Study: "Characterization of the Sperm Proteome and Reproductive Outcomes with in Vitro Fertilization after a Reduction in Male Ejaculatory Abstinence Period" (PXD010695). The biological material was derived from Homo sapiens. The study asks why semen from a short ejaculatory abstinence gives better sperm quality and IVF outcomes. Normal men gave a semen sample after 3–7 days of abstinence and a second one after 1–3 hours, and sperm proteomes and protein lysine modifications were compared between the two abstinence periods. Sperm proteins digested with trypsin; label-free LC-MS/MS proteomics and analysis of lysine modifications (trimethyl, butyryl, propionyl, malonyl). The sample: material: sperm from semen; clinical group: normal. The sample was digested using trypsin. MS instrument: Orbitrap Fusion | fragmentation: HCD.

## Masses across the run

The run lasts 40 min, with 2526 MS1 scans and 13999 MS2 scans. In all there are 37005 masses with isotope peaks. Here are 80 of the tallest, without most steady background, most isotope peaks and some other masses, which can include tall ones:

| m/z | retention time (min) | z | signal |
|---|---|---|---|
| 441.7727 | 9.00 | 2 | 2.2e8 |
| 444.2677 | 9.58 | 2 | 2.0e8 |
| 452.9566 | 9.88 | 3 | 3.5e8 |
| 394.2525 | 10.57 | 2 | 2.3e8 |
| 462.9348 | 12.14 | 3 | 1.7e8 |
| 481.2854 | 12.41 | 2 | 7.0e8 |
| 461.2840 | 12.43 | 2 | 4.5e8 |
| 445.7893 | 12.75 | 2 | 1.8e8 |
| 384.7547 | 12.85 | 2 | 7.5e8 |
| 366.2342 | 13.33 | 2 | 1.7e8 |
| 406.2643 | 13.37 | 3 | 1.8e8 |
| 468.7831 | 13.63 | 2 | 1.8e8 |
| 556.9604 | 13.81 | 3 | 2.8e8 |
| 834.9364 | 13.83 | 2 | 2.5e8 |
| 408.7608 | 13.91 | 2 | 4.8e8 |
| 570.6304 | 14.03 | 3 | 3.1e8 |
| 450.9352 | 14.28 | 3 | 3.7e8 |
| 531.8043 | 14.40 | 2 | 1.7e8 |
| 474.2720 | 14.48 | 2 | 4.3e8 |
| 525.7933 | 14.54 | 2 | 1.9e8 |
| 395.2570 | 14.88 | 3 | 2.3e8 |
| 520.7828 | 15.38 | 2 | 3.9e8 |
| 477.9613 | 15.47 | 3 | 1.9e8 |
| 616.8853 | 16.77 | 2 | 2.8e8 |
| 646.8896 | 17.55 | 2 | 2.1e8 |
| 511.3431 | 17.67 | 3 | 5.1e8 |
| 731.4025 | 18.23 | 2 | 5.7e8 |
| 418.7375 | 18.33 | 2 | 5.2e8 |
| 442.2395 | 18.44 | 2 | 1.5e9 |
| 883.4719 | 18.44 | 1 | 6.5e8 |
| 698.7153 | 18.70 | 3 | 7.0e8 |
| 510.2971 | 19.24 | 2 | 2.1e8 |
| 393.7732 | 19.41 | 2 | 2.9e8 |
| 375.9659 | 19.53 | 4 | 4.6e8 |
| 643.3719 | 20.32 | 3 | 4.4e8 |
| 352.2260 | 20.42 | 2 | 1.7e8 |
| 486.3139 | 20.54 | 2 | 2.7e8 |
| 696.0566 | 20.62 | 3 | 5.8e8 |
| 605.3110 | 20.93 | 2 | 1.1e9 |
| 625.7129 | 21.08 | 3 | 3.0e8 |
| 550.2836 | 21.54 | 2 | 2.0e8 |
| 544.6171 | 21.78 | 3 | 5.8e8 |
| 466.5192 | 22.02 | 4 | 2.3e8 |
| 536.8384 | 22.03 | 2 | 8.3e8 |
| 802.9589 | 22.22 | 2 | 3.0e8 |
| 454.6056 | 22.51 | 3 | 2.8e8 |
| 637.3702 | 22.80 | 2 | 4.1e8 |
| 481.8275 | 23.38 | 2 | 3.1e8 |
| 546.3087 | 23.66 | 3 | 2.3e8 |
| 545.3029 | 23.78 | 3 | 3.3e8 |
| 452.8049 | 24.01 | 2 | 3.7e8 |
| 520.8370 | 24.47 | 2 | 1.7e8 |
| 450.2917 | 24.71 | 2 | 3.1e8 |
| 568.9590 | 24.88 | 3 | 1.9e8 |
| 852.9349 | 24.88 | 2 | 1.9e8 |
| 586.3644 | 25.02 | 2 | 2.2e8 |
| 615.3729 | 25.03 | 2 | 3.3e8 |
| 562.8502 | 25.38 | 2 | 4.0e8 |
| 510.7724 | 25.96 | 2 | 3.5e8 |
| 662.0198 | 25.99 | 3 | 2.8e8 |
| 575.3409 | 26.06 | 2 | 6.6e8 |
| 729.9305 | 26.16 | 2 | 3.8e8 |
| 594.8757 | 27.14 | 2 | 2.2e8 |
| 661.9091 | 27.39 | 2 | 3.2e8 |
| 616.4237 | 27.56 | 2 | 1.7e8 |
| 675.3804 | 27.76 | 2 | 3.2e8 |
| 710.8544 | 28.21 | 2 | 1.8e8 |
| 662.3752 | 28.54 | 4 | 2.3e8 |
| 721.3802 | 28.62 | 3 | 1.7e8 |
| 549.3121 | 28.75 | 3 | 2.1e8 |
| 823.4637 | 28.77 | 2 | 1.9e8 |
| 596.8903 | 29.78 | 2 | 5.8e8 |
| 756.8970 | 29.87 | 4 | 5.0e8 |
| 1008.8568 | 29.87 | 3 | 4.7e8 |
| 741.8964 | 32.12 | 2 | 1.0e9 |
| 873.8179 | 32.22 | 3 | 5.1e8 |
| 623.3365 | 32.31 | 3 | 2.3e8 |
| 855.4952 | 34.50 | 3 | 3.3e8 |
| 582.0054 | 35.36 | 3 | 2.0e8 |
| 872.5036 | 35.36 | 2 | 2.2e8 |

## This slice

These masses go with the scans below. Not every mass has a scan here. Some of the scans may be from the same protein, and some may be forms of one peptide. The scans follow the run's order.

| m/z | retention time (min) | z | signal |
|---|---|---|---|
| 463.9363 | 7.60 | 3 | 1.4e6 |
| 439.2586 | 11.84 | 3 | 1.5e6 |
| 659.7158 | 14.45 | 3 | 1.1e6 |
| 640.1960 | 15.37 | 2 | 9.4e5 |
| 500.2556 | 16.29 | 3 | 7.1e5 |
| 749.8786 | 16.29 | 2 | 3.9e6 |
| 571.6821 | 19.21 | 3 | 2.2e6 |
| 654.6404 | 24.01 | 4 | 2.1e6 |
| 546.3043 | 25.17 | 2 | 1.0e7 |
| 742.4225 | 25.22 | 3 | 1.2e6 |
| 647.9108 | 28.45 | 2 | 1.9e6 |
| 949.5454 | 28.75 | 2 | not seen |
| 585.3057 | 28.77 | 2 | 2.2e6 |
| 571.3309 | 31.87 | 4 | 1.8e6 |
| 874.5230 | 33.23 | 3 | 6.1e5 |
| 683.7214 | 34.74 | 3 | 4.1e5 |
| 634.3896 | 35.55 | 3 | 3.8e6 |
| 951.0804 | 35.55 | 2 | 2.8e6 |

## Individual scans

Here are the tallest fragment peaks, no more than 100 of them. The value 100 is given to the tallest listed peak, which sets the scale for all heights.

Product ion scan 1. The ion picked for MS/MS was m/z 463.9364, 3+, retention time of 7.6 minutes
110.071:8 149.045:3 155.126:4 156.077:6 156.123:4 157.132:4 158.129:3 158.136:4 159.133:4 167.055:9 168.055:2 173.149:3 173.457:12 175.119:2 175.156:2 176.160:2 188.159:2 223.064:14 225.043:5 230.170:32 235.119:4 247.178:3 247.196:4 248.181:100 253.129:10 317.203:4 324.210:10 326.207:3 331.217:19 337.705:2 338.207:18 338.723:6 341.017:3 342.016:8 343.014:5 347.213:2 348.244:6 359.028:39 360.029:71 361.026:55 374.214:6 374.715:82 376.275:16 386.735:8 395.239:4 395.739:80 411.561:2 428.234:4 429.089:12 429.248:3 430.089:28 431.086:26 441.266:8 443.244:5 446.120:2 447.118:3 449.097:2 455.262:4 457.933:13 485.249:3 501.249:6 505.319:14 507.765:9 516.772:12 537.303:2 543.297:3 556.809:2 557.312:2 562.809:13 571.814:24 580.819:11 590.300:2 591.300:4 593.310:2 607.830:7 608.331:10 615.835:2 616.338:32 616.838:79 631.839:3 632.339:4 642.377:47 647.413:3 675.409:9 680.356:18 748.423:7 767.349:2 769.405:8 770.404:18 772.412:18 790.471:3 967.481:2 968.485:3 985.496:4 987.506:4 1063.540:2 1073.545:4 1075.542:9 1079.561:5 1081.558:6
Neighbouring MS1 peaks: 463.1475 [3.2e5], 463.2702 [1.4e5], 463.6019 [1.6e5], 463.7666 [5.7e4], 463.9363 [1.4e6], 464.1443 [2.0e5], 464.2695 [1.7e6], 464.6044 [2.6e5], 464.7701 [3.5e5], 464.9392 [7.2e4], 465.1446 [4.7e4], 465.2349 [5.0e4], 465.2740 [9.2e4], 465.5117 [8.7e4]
Candidates: none found

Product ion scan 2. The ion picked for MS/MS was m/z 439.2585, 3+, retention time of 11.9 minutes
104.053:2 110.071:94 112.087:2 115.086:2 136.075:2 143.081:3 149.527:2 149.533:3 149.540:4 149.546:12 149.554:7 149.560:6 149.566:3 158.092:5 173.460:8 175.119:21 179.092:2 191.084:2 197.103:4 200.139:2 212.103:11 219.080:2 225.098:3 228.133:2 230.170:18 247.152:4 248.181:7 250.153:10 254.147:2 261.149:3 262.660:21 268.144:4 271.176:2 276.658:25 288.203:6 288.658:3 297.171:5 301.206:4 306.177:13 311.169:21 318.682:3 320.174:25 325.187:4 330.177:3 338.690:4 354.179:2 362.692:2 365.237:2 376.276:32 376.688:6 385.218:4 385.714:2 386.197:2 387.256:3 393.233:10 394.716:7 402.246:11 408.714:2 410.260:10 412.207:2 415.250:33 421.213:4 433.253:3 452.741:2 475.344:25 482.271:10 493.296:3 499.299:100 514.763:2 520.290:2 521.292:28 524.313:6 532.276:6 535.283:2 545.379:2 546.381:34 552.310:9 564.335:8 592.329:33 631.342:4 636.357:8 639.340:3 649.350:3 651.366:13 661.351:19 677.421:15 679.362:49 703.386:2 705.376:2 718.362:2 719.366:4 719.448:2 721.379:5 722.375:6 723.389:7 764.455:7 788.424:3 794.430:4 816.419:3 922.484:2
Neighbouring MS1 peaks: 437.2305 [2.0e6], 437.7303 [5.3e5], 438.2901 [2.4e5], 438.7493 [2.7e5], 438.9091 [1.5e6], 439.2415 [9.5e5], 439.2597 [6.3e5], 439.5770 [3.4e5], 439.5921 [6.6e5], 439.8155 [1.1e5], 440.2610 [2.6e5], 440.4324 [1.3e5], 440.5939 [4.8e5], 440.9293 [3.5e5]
Candidates: {"(+229.16)-ANHSMAVK(+229.16)": "firm"}
Fragment ions: 110.07: Imm-H | 546.38: y3 | 415.25: b2 | 376.28: y1 | 475.34: y2 | 320.17: b4^2 | 276.66: b3^2 | 311.17: b4-18^2 | 230.17: tag ion | 677.42: y4 | 552.31: b3 | 764.46: y5 | 376.69: b5-18^2 | 524.31: a3 | 421.21: b6^2 | 301.21: b1 | 268.14: b3-17^2 | 639.34: b4 | 387.26: a2 | 433.25: precursor-18^3 | 412.21: b6-18^2 | 535.28: b3-17 | 104.05: Imm-M | 922.48: b7-18

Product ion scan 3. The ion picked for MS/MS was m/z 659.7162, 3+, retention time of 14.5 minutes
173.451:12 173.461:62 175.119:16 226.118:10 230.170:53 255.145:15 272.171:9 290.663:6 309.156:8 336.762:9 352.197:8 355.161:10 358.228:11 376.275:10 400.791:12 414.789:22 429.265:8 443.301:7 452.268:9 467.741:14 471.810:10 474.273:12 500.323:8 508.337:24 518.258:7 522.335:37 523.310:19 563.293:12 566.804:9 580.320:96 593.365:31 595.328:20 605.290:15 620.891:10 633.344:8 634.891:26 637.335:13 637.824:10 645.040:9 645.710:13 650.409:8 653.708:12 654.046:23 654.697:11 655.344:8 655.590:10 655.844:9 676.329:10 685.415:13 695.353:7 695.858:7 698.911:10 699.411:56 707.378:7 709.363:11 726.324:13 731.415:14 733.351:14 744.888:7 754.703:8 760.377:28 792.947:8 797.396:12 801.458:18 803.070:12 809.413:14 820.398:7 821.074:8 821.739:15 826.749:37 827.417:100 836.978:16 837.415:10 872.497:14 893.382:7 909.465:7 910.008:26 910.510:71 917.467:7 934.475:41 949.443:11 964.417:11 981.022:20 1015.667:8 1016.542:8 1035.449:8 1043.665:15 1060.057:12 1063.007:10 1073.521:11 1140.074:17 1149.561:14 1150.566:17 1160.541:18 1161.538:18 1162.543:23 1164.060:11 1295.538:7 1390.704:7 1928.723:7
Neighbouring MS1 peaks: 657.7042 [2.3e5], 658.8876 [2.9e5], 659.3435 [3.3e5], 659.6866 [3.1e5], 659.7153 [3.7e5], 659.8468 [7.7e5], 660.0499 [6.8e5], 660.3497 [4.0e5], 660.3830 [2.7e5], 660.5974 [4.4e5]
Candidates: {"(+229.16)-K(+229.16)LQGGTPQEPPNPR": "firm"}
Fragment ions: 580.32: y5 | 699.41: b9^2 | 230.17: tag ion | 934.48: y8 | 522.34: b6^2 | 634.89: b8^2 | 654.05: precursor-17^3 | 414.79: b3^2 | 1150.57: y11 isotope | 175.12: y1 | 1043.67: b6 | 255.15: y2-17 | 467.74: y8^2 | 1149.56: y11 | 653.71: precursor-18^3 | 563.29: y5-17 | 709.36: y6 | 355.16: internal PQE | 837.42: y7 | 471.81: b5^2 | 272.17: y2 | 309.16: internal PPN | 1015.67: a6 | 518.26: y9^2 | 1390.70: y13 | 820.40: y7-17 | 695.86: y13^2 | 443.30: b4^2 | 290.66: y5^2

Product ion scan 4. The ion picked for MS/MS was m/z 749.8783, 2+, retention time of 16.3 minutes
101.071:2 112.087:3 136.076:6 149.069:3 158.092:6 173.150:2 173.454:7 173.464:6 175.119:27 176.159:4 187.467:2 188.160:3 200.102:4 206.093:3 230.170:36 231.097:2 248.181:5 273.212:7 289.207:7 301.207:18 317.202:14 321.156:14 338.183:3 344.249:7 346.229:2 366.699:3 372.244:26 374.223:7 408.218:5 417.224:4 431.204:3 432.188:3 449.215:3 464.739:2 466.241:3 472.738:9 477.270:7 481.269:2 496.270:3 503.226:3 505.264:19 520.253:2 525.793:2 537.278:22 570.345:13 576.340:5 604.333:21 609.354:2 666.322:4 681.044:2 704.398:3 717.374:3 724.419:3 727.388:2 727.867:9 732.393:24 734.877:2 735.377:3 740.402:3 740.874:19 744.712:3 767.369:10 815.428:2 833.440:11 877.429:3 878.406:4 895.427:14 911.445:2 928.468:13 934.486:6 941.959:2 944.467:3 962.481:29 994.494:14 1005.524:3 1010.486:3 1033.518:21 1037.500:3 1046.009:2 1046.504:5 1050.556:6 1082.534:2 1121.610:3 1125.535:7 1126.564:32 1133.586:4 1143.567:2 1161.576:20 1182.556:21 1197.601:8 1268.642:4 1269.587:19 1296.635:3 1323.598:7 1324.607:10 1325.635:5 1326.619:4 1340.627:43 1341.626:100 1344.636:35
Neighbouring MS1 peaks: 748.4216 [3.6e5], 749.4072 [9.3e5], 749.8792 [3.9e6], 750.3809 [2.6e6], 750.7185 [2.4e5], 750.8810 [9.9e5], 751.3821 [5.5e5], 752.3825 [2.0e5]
Candidates: {"(+229.16)-SGMVQTEAQYR": "firm"}
Fragment ions: 230.17: tag ion | 962.48: b7 | 175.12: y1 | 732.39: b5 | 537.28: y4 | 1182.56: y10 | 604.33: b4 | 1033.52: b8 | 1161.58: b9 | 505.26: b3 | 740.87: precursor-18^2 | 321.16: y2-17 | 895.43: y7 | 994.49: y8 | 317.20: b1 | 833.44: b6 | 767.37: y6 | 374.22: b2 | 477.27: a3 | 1125.54: y9 | 289.21: a1 | 934.49: a7 | 158.09: y1-17 | 136.08: Imm-Y | 576.34: a4 | 666.32: y5 | 200.10: internal AQ | 878.41: y7-17 | 1133.59: a9 | 449.22: y3-17 | 338.18: y2 | 112.09: Imm-R-17 | 466.24: y3 | 944.47: b7-18 | 1005.52: a8 | 704.40: a5 | 815.43: b6-18 | 231.10: internal TE | 520.25: y4-17 | 101.07: Imm-Q | 1143.57: b9-18 | 346.23: a2

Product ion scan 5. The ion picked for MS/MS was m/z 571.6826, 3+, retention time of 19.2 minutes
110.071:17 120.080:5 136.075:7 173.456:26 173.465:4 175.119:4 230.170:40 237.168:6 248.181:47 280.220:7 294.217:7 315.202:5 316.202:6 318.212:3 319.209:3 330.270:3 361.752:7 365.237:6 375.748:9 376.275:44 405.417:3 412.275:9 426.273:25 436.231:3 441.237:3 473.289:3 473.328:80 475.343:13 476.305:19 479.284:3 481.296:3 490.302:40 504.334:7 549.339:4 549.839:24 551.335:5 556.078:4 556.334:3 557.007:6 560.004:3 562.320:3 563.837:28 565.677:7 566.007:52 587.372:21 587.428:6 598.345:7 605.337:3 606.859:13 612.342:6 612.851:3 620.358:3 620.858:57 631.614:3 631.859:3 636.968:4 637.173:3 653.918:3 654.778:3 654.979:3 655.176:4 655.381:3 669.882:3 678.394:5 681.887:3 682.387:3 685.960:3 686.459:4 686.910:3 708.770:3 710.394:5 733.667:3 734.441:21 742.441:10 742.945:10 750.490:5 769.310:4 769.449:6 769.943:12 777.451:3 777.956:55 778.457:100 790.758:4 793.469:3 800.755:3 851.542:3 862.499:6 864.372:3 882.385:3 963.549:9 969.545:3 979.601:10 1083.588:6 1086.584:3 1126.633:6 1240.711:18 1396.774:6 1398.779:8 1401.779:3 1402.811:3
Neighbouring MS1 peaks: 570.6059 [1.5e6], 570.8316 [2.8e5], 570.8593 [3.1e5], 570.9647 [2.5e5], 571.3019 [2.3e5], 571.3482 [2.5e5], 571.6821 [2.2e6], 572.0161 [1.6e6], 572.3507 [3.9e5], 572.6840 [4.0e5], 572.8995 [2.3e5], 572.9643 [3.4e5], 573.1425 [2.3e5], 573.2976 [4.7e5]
Candidates: {"(+229.16)-K(+229.16)YTQFNPK(+229.16)": "firm"}
Fragment ions: 473.33: y2 | 620.86: b6^2 | 566.01: precursor-17^3 | 376.28: y1 | 490.30: b4^2 | 230.17: tag ion | 563.84: b5^2 | 426.27: b3^2 | 587.37: y3 | 734.44: y4 | 1240.71: b6 | 979.60: b4 | 963.55: y6 | 375.75: b2^2 | 565.68: precursor-18^3 | 294.22: b1^2 | 136.08: Imm-Y | 237.17: y2^2 | 612.34: b6-17^2 | 587.43: b1 | 862.50: y5 | 120.08: Imm-F | 750.49: b2 | 481.30: b4-18^2 | 851.54: b3

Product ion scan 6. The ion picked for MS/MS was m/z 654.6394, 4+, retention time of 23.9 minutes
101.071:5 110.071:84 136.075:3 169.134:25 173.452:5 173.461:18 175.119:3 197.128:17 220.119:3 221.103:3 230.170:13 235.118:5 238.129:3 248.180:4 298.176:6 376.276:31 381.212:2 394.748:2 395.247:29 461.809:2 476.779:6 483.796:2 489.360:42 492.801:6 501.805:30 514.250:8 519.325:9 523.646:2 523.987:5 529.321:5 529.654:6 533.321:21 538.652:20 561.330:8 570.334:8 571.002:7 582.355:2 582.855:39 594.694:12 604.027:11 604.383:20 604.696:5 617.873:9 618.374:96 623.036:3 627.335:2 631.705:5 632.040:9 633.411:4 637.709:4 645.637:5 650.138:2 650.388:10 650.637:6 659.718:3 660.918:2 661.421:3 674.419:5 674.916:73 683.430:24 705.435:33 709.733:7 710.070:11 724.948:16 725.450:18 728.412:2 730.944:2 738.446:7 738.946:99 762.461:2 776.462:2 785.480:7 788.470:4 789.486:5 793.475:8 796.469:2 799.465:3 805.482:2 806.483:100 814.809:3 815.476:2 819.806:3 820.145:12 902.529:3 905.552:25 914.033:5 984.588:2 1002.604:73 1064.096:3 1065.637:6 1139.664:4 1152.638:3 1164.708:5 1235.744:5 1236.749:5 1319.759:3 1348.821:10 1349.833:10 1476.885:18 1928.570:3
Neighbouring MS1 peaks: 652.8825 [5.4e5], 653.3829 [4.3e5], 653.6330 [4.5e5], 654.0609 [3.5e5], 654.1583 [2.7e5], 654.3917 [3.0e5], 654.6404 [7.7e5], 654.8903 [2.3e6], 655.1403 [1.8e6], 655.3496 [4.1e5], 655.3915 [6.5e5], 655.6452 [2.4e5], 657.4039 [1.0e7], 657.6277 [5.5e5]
Candidates: {"(+229.16)-SK(+229.16)DYIVALQHPVTTDIK(+229.16)": "firm"}
Fragment ions: 806.48: y5 | 738.95: b9^2 | 618.37: b7^2 | 110.07: Imm-H | 1002.60: y7 | 674.92: b8^2 | 489.36: y2 | 582.86: b6^2 | 705.44: y4 | 376.28: y1 | 501.81: y7^2 | 395.25: b3^2 | 169.13: internal PV-28 | 905.55: y6 | 533.32: b5^2 | 604.38: y3 | 538.65: b10^3 | 1476.89: b9 | 197.13: internal PV | 230.17: tag ion | 710.07: b15^3 isotope | 604.03: b12^3 | 1349.83: b8 isotope | 1348.82: b8 | 650.39: precursor-17^4 | 561.33: y8-18^2 | 514.25: internal PVTTD | 570.33: y8^2 | 571.00: b11^3 | 709.73: b15^3 | 298.18: internal PVT | 476.78: b4^2 | 650.64: precursor-17^4 isotope | 492.80: y7-18^2 | 1065.64: b5 | 101.07: Imm-Q | 1164.71: b6 | 789.49: b3 | 1236.75: b7 isotope | 235.12: internal HP | 914.03: y14^2 | 1235.74: b7 | 788.47: y5-18 | 637.71: b13^3 | 1139.66: y8 | 1064.10: b15^2 | 136.08: Imm-Y | 627.34: internal PVTTDI | 984.59: y7-18 | 650.14: precursor-18^4

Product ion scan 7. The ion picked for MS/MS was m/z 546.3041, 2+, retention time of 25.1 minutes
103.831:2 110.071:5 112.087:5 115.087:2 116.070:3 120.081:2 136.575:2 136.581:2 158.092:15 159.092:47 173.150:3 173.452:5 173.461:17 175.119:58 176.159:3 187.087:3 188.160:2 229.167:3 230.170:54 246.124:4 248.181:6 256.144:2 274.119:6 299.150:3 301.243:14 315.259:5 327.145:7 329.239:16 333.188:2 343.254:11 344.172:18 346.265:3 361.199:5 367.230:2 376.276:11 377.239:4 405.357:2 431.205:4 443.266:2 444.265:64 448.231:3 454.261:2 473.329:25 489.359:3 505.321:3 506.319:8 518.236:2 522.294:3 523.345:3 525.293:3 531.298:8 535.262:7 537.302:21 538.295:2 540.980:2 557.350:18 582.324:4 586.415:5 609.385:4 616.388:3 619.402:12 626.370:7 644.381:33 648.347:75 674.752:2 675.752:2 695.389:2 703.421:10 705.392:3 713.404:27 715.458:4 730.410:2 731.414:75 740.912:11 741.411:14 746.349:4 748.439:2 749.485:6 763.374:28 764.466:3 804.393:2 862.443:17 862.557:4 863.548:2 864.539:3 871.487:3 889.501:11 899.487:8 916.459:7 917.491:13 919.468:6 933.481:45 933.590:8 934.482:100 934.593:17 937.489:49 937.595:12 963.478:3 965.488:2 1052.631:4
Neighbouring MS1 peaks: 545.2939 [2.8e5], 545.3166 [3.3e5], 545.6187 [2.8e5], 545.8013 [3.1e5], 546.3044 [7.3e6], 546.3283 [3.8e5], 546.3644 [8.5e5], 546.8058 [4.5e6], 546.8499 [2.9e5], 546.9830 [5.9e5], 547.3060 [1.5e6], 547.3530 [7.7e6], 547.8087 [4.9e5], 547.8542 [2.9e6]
Candidates: {"(+229.16)-VDLSSWR": "firm"}
Fragment ions: 648.35: y5 | 731.41: b5 | 444.27: b2 | 175.12: y1 | 230.17: tag ion | 159.09: Imm-W | 644.38: b4 | 763.37: y6 | 713.40: b5-18 | 537.30: precursor-18^2 | 557.35: b3 | 344.17: y2-17 | 329.24: b1 | 158.09: y1-17 | 301.24: a1 | 917.49: b6 | 889.50: a6 | 703.42: a5 | 899.49: b6-18 | 626.37: b4-18 | 535.26: y4 | 274.12: internal SW | 112.09: Imm-R-17 | 361.20: y2 | 431.21: y3-17 | 246.12: internal SW-28 | 746.35: y6-17 | 616.39: a4 | 448.23: y3 | 518.24: y4-17

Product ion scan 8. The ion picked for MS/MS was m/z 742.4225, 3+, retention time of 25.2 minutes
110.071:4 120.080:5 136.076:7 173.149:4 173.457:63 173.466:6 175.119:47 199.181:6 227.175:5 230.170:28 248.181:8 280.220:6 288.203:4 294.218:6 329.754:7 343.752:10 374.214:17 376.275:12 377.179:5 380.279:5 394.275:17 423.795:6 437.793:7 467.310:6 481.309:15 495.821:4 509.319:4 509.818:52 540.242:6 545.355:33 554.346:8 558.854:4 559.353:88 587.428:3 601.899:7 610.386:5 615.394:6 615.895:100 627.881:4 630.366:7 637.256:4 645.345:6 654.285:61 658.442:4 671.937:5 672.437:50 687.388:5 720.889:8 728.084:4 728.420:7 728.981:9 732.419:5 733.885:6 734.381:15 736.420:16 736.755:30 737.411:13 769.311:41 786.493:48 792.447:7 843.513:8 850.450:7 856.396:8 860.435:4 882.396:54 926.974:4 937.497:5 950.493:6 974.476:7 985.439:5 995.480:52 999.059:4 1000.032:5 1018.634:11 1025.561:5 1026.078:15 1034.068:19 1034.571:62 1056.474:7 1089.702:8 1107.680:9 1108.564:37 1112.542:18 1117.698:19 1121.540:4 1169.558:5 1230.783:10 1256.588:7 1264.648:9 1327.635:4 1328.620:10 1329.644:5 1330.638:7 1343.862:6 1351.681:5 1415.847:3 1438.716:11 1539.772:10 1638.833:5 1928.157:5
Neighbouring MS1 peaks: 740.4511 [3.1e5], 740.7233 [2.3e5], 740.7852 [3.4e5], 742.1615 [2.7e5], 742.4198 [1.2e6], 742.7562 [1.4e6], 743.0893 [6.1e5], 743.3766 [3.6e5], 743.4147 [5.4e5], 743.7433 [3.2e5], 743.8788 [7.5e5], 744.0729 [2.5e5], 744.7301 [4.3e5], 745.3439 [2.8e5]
Candidates: {"(+229.16)-K(+229.16)VTSSGVLLLDNYSDR": "firm"}
Fragment ions: 615.90: b8^2 | 559.35: b7^2 | 654.29: y5 | 882.40: y7 | 509.82: b6^2 | 995.48: y8 | 672.44: b9^2 | 786.49: b11^2 | 175.12: y1 | 769.31: y6 | 1108.56: y9 | 736.76: precursor-18^3 isotope | 230.17: tag ion | 1117.70: b7 | 394.28: b3^2 | 736.42: precursor-18^3 | 481.31: b5^2 | 1026.08: b15^2 | 1438.72: y13 | 1018.63: b6 | 1230.78: b8 | 343.75: b2^2 | 1539.77: y14 | 728.98: b10^2 | 1264.65: y11 | 1089.70: a7 | 843.51: b12^2 | 437.79: b4^2 | 136.08: Imm-Y | 294.22: b1^2 | 199.18: internal LL-28 | 1343.86: b9 | 540.24: y4 | 377.18: y3 | 1351.68: y12 | 1638.83: y15 | 227.18: internal LL | 637.26: y5-17 | 587.43: b1
Further peaks fit a co-eluting peptide: (+229.16)-SLAEGYFDAAGR/2 at m/z 743.38, with 374.21: y4 | 630.37: b4 | 687.39: b5 | 850.45: b6 | 856.40: y8 | 985.44: y9 | 1056.47: y10 | 1112.54: b8 | 1169.56: y11

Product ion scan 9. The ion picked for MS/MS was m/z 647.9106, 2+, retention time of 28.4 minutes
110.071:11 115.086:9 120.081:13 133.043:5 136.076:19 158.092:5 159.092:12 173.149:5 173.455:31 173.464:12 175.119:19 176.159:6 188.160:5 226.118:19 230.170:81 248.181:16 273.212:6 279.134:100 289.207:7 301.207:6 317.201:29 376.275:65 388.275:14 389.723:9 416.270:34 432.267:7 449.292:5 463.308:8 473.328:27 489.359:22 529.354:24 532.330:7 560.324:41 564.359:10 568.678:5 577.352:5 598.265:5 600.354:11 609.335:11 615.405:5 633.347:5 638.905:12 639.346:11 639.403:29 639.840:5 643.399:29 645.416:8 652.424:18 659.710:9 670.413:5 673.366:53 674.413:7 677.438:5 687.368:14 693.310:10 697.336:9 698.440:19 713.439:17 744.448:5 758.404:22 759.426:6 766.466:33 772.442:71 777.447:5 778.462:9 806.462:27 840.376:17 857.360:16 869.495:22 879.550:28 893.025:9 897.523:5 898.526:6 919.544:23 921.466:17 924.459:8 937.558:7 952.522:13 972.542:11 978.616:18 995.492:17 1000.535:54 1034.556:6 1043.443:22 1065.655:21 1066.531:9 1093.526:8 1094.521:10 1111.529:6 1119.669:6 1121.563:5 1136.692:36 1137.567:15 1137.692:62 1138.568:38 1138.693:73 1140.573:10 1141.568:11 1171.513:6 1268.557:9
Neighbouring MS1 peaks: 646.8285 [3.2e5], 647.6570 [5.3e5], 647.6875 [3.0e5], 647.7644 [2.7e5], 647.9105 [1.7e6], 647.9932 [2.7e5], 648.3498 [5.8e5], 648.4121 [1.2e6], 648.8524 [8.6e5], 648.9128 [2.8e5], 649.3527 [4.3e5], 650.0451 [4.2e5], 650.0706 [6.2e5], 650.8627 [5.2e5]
Candidates: {"(+229.16)-SVLNYLK(+229.16)": "firm"}
Fragment ions: 230.17: tag ion | 376.28: y1 | 416.27: b2 | 766.47: y4 | 639.40: precursor-17^2 | 643.40: b4 | 317.20: b1 | 879.55: y5 | 806.46: b5 | 529.35: b3 | 919.54: b6 | 489.36: y2 | 136.08: Imm-Y | 652.42: y3 | 978.62: y6 | 388.28: a2 | 638.91: precursor-18^2 | 778.46: a5 | 289.21: a1 | 615.41: a4
Further peaks fit a co-eluting peptide: (+229.16)-AAWEAYLSR/2 at m/z 648.35, with 175.12: y1 | 609.34: y5 | 687.37: b4 | 758.40: b5 | 921.47: b6 | 924.46: y7 | 995.49: y8 | 1034.56: b7

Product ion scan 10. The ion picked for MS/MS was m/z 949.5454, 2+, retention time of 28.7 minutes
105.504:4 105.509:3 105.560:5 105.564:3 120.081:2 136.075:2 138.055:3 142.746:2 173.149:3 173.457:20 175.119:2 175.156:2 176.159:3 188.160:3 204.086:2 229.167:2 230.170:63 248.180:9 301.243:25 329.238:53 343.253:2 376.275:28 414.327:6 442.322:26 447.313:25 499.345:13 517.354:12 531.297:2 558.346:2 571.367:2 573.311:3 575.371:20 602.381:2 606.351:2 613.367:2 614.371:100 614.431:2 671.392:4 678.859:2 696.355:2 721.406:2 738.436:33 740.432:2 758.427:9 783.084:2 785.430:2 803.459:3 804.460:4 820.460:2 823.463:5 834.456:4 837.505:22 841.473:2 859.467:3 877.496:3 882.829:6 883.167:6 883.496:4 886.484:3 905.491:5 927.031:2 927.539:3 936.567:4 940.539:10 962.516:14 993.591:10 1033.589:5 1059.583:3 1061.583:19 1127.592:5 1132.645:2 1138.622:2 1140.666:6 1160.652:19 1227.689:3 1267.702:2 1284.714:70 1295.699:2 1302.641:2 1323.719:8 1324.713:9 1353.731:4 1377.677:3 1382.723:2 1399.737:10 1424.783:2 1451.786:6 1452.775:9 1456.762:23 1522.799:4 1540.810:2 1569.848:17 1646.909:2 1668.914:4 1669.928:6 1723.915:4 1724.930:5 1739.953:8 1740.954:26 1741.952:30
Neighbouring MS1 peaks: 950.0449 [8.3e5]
Candidates: {"(+229.16)-VIGN(+0.98)GSFGVVYQAK(+229.16)": "firm"}
Fragment ions: 614.37: b4 | 1284.71: y10 | 230.17: tag ion | 329.24: b1 | 738.44: y4 | 376.28: y1 | 442.32: b2 | 447.31: y2 | 301.24: a1 | 1456.76: y12 | 837.51: y5 | 575.37: y3 | 1061.58: b9 | 1160.65: b10 | 1569.85: y13 | 962.52: b8 | 499.35: b3 | 1399.74: y11 | 993.59: y7 | 940.54: precursor-18^2 | 1324.71: b11 isotope | 758.43: b6 | 1323.72: b11 | 1451.79: b12 | 1140.67: y8 | 414.33: a2 | 1033.59: a9 | 905.49: b7 | 1522.80: b13 | 671.39: b5 | 936.57: y6 | 1227.69: y9 | 877.50: a7 | 721.41: y4-17 | 558.35: y3-17 | 136.08: Imm-Y | 1382.72: y11-17 | 120.08: Imm-F | 785.43: y13^2

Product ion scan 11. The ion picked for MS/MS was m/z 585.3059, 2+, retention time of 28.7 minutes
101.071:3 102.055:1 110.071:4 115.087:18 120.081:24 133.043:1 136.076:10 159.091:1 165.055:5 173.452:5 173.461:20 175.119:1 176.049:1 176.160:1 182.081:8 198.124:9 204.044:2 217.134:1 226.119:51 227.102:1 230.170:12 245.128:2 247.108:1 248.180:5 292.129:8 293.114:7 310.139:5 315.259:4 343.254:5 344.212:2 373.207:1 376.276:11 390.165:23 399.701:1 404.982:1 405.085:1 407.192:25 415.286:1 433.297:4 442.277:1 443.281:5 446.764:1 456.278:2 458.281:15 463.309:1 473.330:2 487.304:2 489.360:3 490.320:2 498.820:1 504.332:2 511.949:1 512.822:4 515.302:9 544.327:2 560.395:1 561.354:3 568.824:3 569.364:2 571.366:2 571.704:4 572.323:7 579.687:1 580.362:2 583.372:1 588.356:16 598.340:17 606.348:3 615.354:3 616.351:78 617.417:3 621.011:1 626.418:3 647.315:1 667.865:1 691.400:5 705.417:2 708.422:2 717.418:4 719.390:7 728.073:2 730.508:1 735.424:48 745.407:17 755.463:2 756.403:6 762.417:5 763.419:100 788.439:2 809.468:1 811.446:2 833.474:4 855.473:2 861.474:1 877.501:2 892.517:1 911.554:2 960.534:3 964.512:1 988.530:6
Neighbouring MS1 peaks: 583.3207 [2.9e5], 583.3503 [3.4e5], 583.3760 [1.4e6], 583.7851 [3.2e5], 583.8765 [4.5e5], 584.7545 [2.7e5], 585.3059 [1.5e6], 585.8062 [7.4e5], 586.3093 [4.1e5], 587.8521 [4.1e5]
Candidates: {"(+229.16)-IDGTFPQY": "firm"}
Fragment ions: 763.42: b5 | 616.35: b4 | 226.12: internal PQ | 735.42: a5 | 407.19: y3 | 120.08: Imm-F | 390.17: y3-17 | 598.34: b4-18 | 745.41: b5-18 | 588.36: a4 | 458.28: b2 | 230.17: tag ion | 136.08: Imm-Y | 198.12: internal PQ-28 | 515.30: b3 | 182.08: y1 | 292.13: y2-18 | 293.11: y2-17 | 988.53: b7 | 343.25: b1 | 310.14: y2 | 315.26: a1 | 960.53: a7 | 101.07: Imm-Q | 487.30: a3 | 245.13: internal FP | 217.13: internal FP-28

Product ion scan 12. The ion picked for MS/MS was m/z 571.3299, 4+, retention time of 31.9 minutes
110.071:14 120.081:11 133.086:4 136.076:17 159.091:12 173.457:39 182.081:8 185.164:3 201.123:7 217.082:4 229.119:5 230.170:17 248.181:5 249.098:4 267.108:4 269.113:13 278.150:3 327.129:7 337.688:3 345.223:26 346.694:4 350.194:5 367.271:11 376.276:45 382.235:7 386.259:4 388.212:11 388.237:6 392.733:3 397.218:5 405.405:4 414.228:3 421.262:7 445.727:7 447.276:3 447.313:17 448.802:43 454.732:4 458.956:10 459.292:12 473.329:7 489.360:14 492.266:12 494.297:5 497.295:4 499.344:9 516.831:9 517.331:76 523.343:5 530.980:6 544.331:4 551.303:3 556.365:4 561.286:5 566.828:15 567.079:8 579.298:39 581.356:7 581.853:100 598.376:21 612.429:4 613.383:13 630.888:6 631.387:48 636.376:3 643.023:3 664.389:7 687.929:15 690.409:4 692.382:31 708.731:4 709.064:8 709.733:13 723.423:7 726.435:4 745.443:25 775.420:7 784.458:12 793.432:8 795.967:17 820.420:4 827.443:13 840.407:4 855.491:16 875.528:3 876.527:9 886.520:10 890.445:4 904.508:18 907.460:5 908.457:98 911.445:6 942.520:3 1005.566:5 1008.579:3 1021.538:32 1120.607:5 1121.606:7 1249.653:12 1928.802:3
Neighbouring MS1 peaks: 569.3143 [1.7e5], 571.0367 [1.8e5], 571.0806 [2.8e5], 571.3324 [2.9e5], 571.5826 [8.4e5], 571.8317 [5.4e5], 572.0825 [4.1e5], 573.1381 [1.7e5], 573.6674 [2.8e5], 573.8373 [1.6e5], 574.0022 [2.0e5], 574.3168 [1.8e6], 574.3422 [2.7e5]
Candidates: {"(+229.16)-FDSLTDLVEHYK(+229.16)K(+229.16)": "firm"}
Fragment ions: 581.85: y5^2 | 908.46: b6 | 517.33: y4^2 | 631.39: y6^2 | 376.28: y1 | 448.80: y3^2 | 579.30: b3 | 1021.54: b7 | 692.38: b4 | 345.22: y4^3 | 745.44: y8^2 | 795.97: y9^2 | 136.08: Imm-Y | 230.17: tag ion | 566.83: precursor-18^4 | 687.93: y7^2 | 110.07: Imm-H | 459.29: y7^3 isotope | 492.27: b2 | 1249.65: b9 | 120.08: Imm-F | 367.27: y2^2 | 458.96: y7^3 | 567.08: precursor-17^4 | 793.43: b5 | 201.12: internal SL | 664.39: a4 | 421.26: y6^3 | 775.42: b5-18 | 1121.61: b8 isotope | 530.98: y9^3 | 388.24: y5^3 | 1120.61: b8 | 229.12: internal DL | 561.29: b3-18 | 217.08: internal TD | 497.30: y8^3 | 249.10: internal EH-18 | 267.11: internal EH | 890.45: b6-18 | 551.30: a3

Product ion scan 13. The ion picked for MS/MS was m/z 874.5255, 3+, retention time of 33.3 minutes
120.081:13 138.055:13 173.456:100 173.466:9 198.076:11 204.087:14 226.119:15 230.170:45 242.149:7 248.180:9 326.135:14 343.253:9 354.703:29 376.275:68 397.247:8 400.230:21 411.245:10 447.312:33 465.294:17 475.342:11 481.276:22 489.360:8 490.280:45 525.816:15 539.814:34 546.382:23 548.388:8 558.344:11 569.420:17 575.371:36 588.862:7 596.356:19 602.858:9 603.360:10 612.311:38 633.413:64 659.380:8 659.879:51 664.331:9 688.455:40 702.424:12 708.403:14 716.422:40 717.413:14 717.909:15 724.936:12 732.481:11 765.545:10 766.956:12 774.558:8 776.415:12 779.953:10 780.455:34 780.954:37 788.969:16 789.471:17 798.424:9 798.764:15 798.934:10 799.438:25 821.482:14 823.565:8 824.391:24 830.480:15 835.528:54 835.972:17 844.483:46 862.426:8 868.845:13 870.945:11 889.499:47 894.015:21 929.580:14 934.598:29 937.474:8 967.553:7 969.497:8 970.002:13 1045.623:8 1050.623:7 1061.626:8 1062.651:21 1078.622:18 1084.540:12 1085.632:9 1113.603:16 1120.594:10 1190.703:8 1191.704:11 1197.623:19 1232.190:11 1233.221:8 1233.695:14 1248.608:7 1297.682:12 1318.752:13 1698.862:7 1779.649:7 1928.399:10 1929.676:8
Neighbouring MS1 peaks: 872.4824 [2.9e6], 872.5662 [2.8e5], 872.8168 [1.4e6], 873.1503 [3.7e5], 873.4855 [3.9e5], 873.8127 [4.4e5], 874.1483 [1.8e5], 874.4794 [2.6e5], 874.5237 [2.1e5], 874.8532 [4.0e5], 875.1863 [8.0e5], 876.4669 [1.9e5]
Candidates: {"(+229.16)-IK(+229.16)NDFQNLQQVFLQAK(+229.16)": "good"}
Fragment ions: 376.28: y1 | 835.53: y5 | 659.88: b7^2 | 844.48: b10^2 | 230.17: tag ion | 716.42: b8^2 | 688.46: y4 | 780.95: b9^2 isotope | 575.37: y3 | 780.46: b9^2 | 447.31: y2 | 934.60: y6 | 894.02: b11^2 | 1062.65: y7 | 835.97: b10-17^2 | 465.29: b4^2 | 929.58: b4 | 120.08: Imm-F | 1318.75: b7 | 868.85: precursor-17^3 | 558.34: y3-17 | 603.36: b6^2 isotope | 343.25: b1 | 602.86: b6^2 | 1045.62: y7-17 | 1190.70: y8 | 967.55: b12^2
Further peaks fit a co-eluting peptide: (+229.16)-NLHNITGVLMTDSDFVSAVK(+229.16)/3 at m/z 873.81, with 475.34: y2 | 546.38: y3 | 633.41: y4 | 708.40: b4 | 732.48: y5 | 821.48: b5 | 1078.62: b8 | 1191.70: b9 | 1297.68: y10

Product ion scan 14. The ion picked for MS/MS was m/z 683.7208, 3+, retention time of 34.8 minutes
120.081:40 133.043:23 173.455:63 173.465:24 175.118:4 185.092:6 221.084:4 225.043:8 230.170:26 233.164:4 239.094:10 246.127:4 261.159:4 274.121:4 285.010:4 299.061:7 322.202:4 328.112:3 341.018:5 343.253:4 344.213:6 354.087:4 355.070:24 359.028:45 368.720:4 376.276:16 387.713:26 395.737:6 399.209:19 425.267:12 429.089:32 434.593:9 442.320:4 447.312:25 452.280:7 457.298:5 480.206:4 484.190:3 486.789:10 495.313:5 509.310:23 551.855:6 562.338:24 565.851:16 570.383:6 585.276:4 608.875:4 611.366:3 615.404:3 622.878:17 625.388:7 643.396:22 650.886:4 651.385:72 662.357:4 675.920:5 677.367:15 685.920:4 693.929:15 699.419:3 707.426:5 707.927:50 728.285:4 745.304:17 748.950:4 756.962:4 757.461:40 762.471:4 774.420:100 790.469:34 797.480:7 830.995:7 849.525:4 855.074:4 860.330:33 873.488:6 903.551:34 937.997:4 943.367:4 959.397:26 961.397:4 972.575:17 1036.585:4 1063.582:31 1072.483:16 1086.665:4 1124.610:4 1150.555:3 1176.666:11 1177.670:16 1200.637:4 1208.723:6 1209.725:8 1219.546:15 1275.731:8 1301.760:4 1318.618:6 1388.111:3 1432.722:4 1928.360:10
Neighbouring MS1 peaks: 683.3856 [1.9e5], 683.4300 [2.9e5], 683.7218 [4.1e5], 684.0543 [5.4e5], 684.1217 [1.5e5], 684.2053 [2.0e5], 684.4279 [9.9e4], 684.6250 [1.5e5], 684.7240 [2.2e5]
Candidates: {"(+229.16)-IVNSFLC(+57.02)LVPDDAK(+229.16)": "firm"}
Fragment ions: 774.42: y5 | 120.08: Imm-F | 903.55: b6 | 790.47: b5 | 1063.58: b7 | 230.17: tag ion | 387.71: y5^2 | 447.31: y2 | 562.34: y3 | 133.04: Imm-C(cam) | 643.40: b4 | 376.28: y1 | 1177.67: b8 isotope | 677.37: y4 | 1176.67: b8 | 1275.73: b9 | 625.39: b4-18 | 873.49: y6 | 343.25: b1 | 762.47: a5 | 442.32: b2 | 615.40: a4 | 328.11: internal PDD

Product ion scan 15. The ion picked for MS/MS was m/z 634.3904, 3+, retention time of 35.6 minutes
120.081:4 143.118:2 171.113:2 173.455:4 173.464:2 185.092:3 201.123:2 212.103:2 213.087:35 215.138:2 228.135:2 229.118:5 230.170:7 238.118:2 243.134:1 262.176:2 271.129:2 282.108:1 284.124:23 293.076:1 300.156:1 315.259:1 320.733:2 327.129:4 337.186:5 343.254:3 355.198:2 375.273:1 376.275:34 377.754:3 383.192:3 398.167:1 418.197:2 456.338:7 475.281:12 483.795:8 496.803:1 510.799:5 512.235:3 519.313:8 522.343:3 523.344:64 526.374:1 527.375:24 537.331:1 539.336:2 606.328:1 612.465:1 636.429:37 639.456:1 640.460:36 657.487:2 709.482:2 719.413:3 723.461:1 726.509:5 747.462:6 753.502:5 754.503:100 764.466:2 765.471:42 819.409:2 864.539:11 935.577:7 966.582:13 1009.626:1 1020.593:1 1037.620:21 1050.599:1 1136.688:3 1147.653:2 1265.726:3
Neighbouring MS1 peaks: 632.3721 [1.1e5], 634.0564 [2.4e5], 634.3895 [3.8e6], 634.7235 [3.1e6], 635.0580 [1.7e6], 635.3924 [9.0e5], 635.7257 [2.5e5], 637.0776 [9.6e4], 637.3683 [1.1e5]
Candidates: {"(+229.16)-LLALNPDAVELFK(+229.16)": "firm"}
Fragment ions: 754.50: b5 | 523.34: y2 | 765.47: y4 | 636.43: y3 | 640.46: b4 | 213.09: internal PD | 376.28: y1 | 527.38: b3 | 284.12: internal PDA | 1037.62: b8 | 966.58: b7 | 864.54: y5 | 230.17: tag ion | 456.34: b2 | 935.58: y6 | 747.46: y4-18 | 229.12: internal VE | 726.51: a5 | 327.13: internal NPD | 120.08: Imm-F | 1265.73: b10 | 1136.69: b9 | 343.25: b1 | 512.24: internal PDAVE | 185.09: internal PD-28 | 383.19: internal PDAV | 215.14: internal EL-28 | 228.14: internal LN | 171.11: internal AV | 143.12: internal AV-28 | 212.10: internal NP | 201.12: internal VE-28 | 262.18: y2^2 | 1147.65: y8 | 1020.59: b8-17 | 1009.63: a8 | 1050.60: y7 | 612.47: a4 | 398.17: internal NPDA | 243.13: internal EL | 315.26: a1 | 300.16: internal AVE

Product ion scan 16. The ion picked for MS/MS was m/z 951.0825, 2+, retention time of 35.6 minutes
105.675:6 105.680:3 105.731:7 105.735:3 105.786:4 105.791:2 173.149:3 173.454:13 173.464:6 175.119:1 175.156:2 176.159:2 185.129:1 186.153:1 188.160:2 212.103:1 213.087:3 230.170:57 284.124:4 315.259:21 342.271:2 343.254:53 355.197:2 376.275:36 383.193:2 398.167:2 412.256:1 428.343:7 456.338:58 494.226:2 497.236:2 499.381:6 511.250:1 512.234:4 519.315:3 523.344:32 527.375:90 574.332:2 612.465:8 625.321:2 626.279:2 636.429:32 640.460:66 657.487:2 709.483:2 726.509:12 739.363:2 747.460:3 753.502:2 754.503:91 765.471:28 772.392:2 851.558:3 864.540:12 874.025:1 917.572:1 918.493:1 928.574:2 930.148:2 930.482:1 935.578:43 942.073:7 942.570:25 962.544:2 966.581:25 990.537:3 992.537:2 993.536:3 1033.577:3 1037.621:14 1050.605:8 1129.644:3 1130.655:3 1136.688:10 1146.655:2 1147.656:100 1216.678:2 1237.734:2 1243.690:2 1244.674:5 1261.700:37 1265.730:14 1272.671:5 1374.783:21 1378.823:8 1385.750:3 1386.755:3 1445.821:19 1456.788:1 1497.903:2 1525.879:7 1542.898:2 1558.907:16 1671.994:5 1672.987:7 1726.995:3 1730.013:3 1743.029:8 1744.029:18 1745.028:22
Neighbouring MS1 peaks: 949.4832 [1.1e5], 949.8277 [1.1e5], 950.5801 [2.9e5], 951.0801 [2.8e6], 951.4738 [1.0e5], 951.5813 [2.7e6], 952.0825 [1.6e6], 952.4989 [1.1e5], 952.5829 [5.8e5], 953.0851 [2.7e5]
Same neutral mass as scan 15, in a different charge state and at about the same time. Recurring here: scan 15's y1, y2, y3, y4, y5, y6, y7 and y8.
Candidates: {"(+229.16)-LLALNPDAVELFK(+229.16)": "firm"}
Fragment ions: 1147.66: y8 | 754.50: b5 | 527.38: b3 | 640.46: b4 | 456.34: b2 | 230.17: tag ion | 343.25: b1 | 935.58: y6 | 1261.70: y9 | 376.28: y1 | 636.43: y3 | 523.34: y2 | 765.47: y4 | 942.57: precursor-17^2 | 966.58: b7 | 315.26: a1 | 1374.78: y10 | 1445.82: y11 | 1558.91: y12 | 1037.62: b8 | 1265.73: b10 | 726.51: a5 | 864.54: y5 | 1136.69: b9 | 1050.61: y7 | 1378.82: b11 | 612.47: a4 | 428.34: a2 | 1525.88: b12 | 942.07: precursor-18^2 | 499.38: a3 | 1244.67: y9-17 | 284.12: internal PDA | 512.23: internal PDAVE | 851.56: b6 | 747.46: y4-18 | 1130.66: y8-18 isotope | 1129.64: y8-18 | 213.09: internal PD | 1033.58: y7-17 | 383.19: internal PDAV | 625.32: internal PDAVEL | 398.17: internal NPDA | 1243.69: y9-18 | 1237.73: a10 | 574.33: y8^2 | 412.26: internal LALN | 185.13: internal LA | 917.57: y6-18 | 212.10: internal NP

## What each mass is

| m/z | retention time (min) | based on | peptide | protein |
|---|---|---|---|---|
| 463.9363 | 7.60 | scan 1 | not assigned | - |
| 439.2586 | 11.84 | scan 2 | (+229.16)-ANHSMAVK(+229.16) | TEX30 |
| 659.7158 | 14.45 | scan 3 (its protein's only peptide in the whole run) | (+229.16)-K(+229.16)LQGGTPQEPPNPR | KLC2 (rests on one peptide) |
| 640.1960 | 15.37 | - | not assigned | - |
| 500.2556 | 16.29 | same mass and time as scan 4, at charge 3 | (+229.16)-SGMVQTEAQYR | PTPN11 |
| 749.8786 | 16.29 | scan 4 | (+229.16)-SGMVQTEAQYR | PTPN11 |
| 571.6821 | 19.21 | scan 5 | (+229.16)-K(+229.16)YTQFNPK(+229.16) | GNE |
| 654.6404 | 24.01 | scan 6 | (+229.16)-SK(+229.16)DYIVALQHPVTTDIK(+229.16) | GNE |
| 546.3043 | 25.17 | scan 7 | (+229.16)-VDLSSWR | GNL1 |
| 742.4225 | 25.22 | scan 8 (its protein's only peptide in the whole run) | (+229.16)-K(+229.16)VTSSGVLLLDNYSDR | PDE4D (or a close relative) (rests on one peptide) |
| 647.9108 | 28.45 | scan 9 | (+229.16)-SVLNYLK(+229.16) | TEX30 |
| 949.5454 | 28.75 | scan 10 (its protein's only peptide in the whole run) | (+229.16)-VIGN(+0.98)GSFGVVYQAK(+229.16) | GSK3B (rests on one peptide) |
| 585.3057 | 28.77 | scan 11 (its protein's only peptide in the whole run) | (+229.16)-IDGTFPQY | MOCS3 (rests on one peptide) |
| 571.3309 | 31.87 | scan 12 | (+229.16)-FDSLTDLVEHYK(+229.16)K(+229.16) | PTPN11 |
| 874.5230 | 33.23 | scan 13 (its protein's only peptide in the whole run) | (+229.16)-IK(+229.16)NDFQNLQQVFLQAK(+229.16) | COLEC12 (rests on one peptide) |
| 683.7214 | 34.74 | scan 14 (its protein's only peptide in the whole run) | (+229.16)-IVNSFLC(+57.02)LVPDDAK(+229.16) | FHIP2A (rests on one peptide) |
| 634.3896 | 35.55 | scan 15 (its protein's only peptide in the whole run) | (+229.16)-LLALNPDAVELFK(+229.16) | UBAC1 (rests on one peptide) |
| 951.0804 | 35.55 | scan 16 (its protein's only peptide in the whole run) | (+229.16)-LLALNPDAVELFK(+229.16) | UBAC1 (rests on one peptide) |

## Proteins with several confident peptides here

- Scans 2 and 9: 2 peptides of Testis-expressed protein 30 (TEX30, Q5JUR7). These scans cover residues 80-86 and 190-197 of its 227 residues.
- Scans 4 and 12: 2 peptides of Tyrosine-protein phosphatase non-receptor type 11 (PTPN11, Q06124). These scans cover residues 187-199 and 502-512 of its 593 residues.
- Scans 5 and 6: 2 peptides of Bifunctional UDP-N-acetylglucosamine 2-epimerase/N-acetylmannosamine kinase (GNE, Q9Y223). These scans cover residues 211-227 and 433-440 of its 722 residues.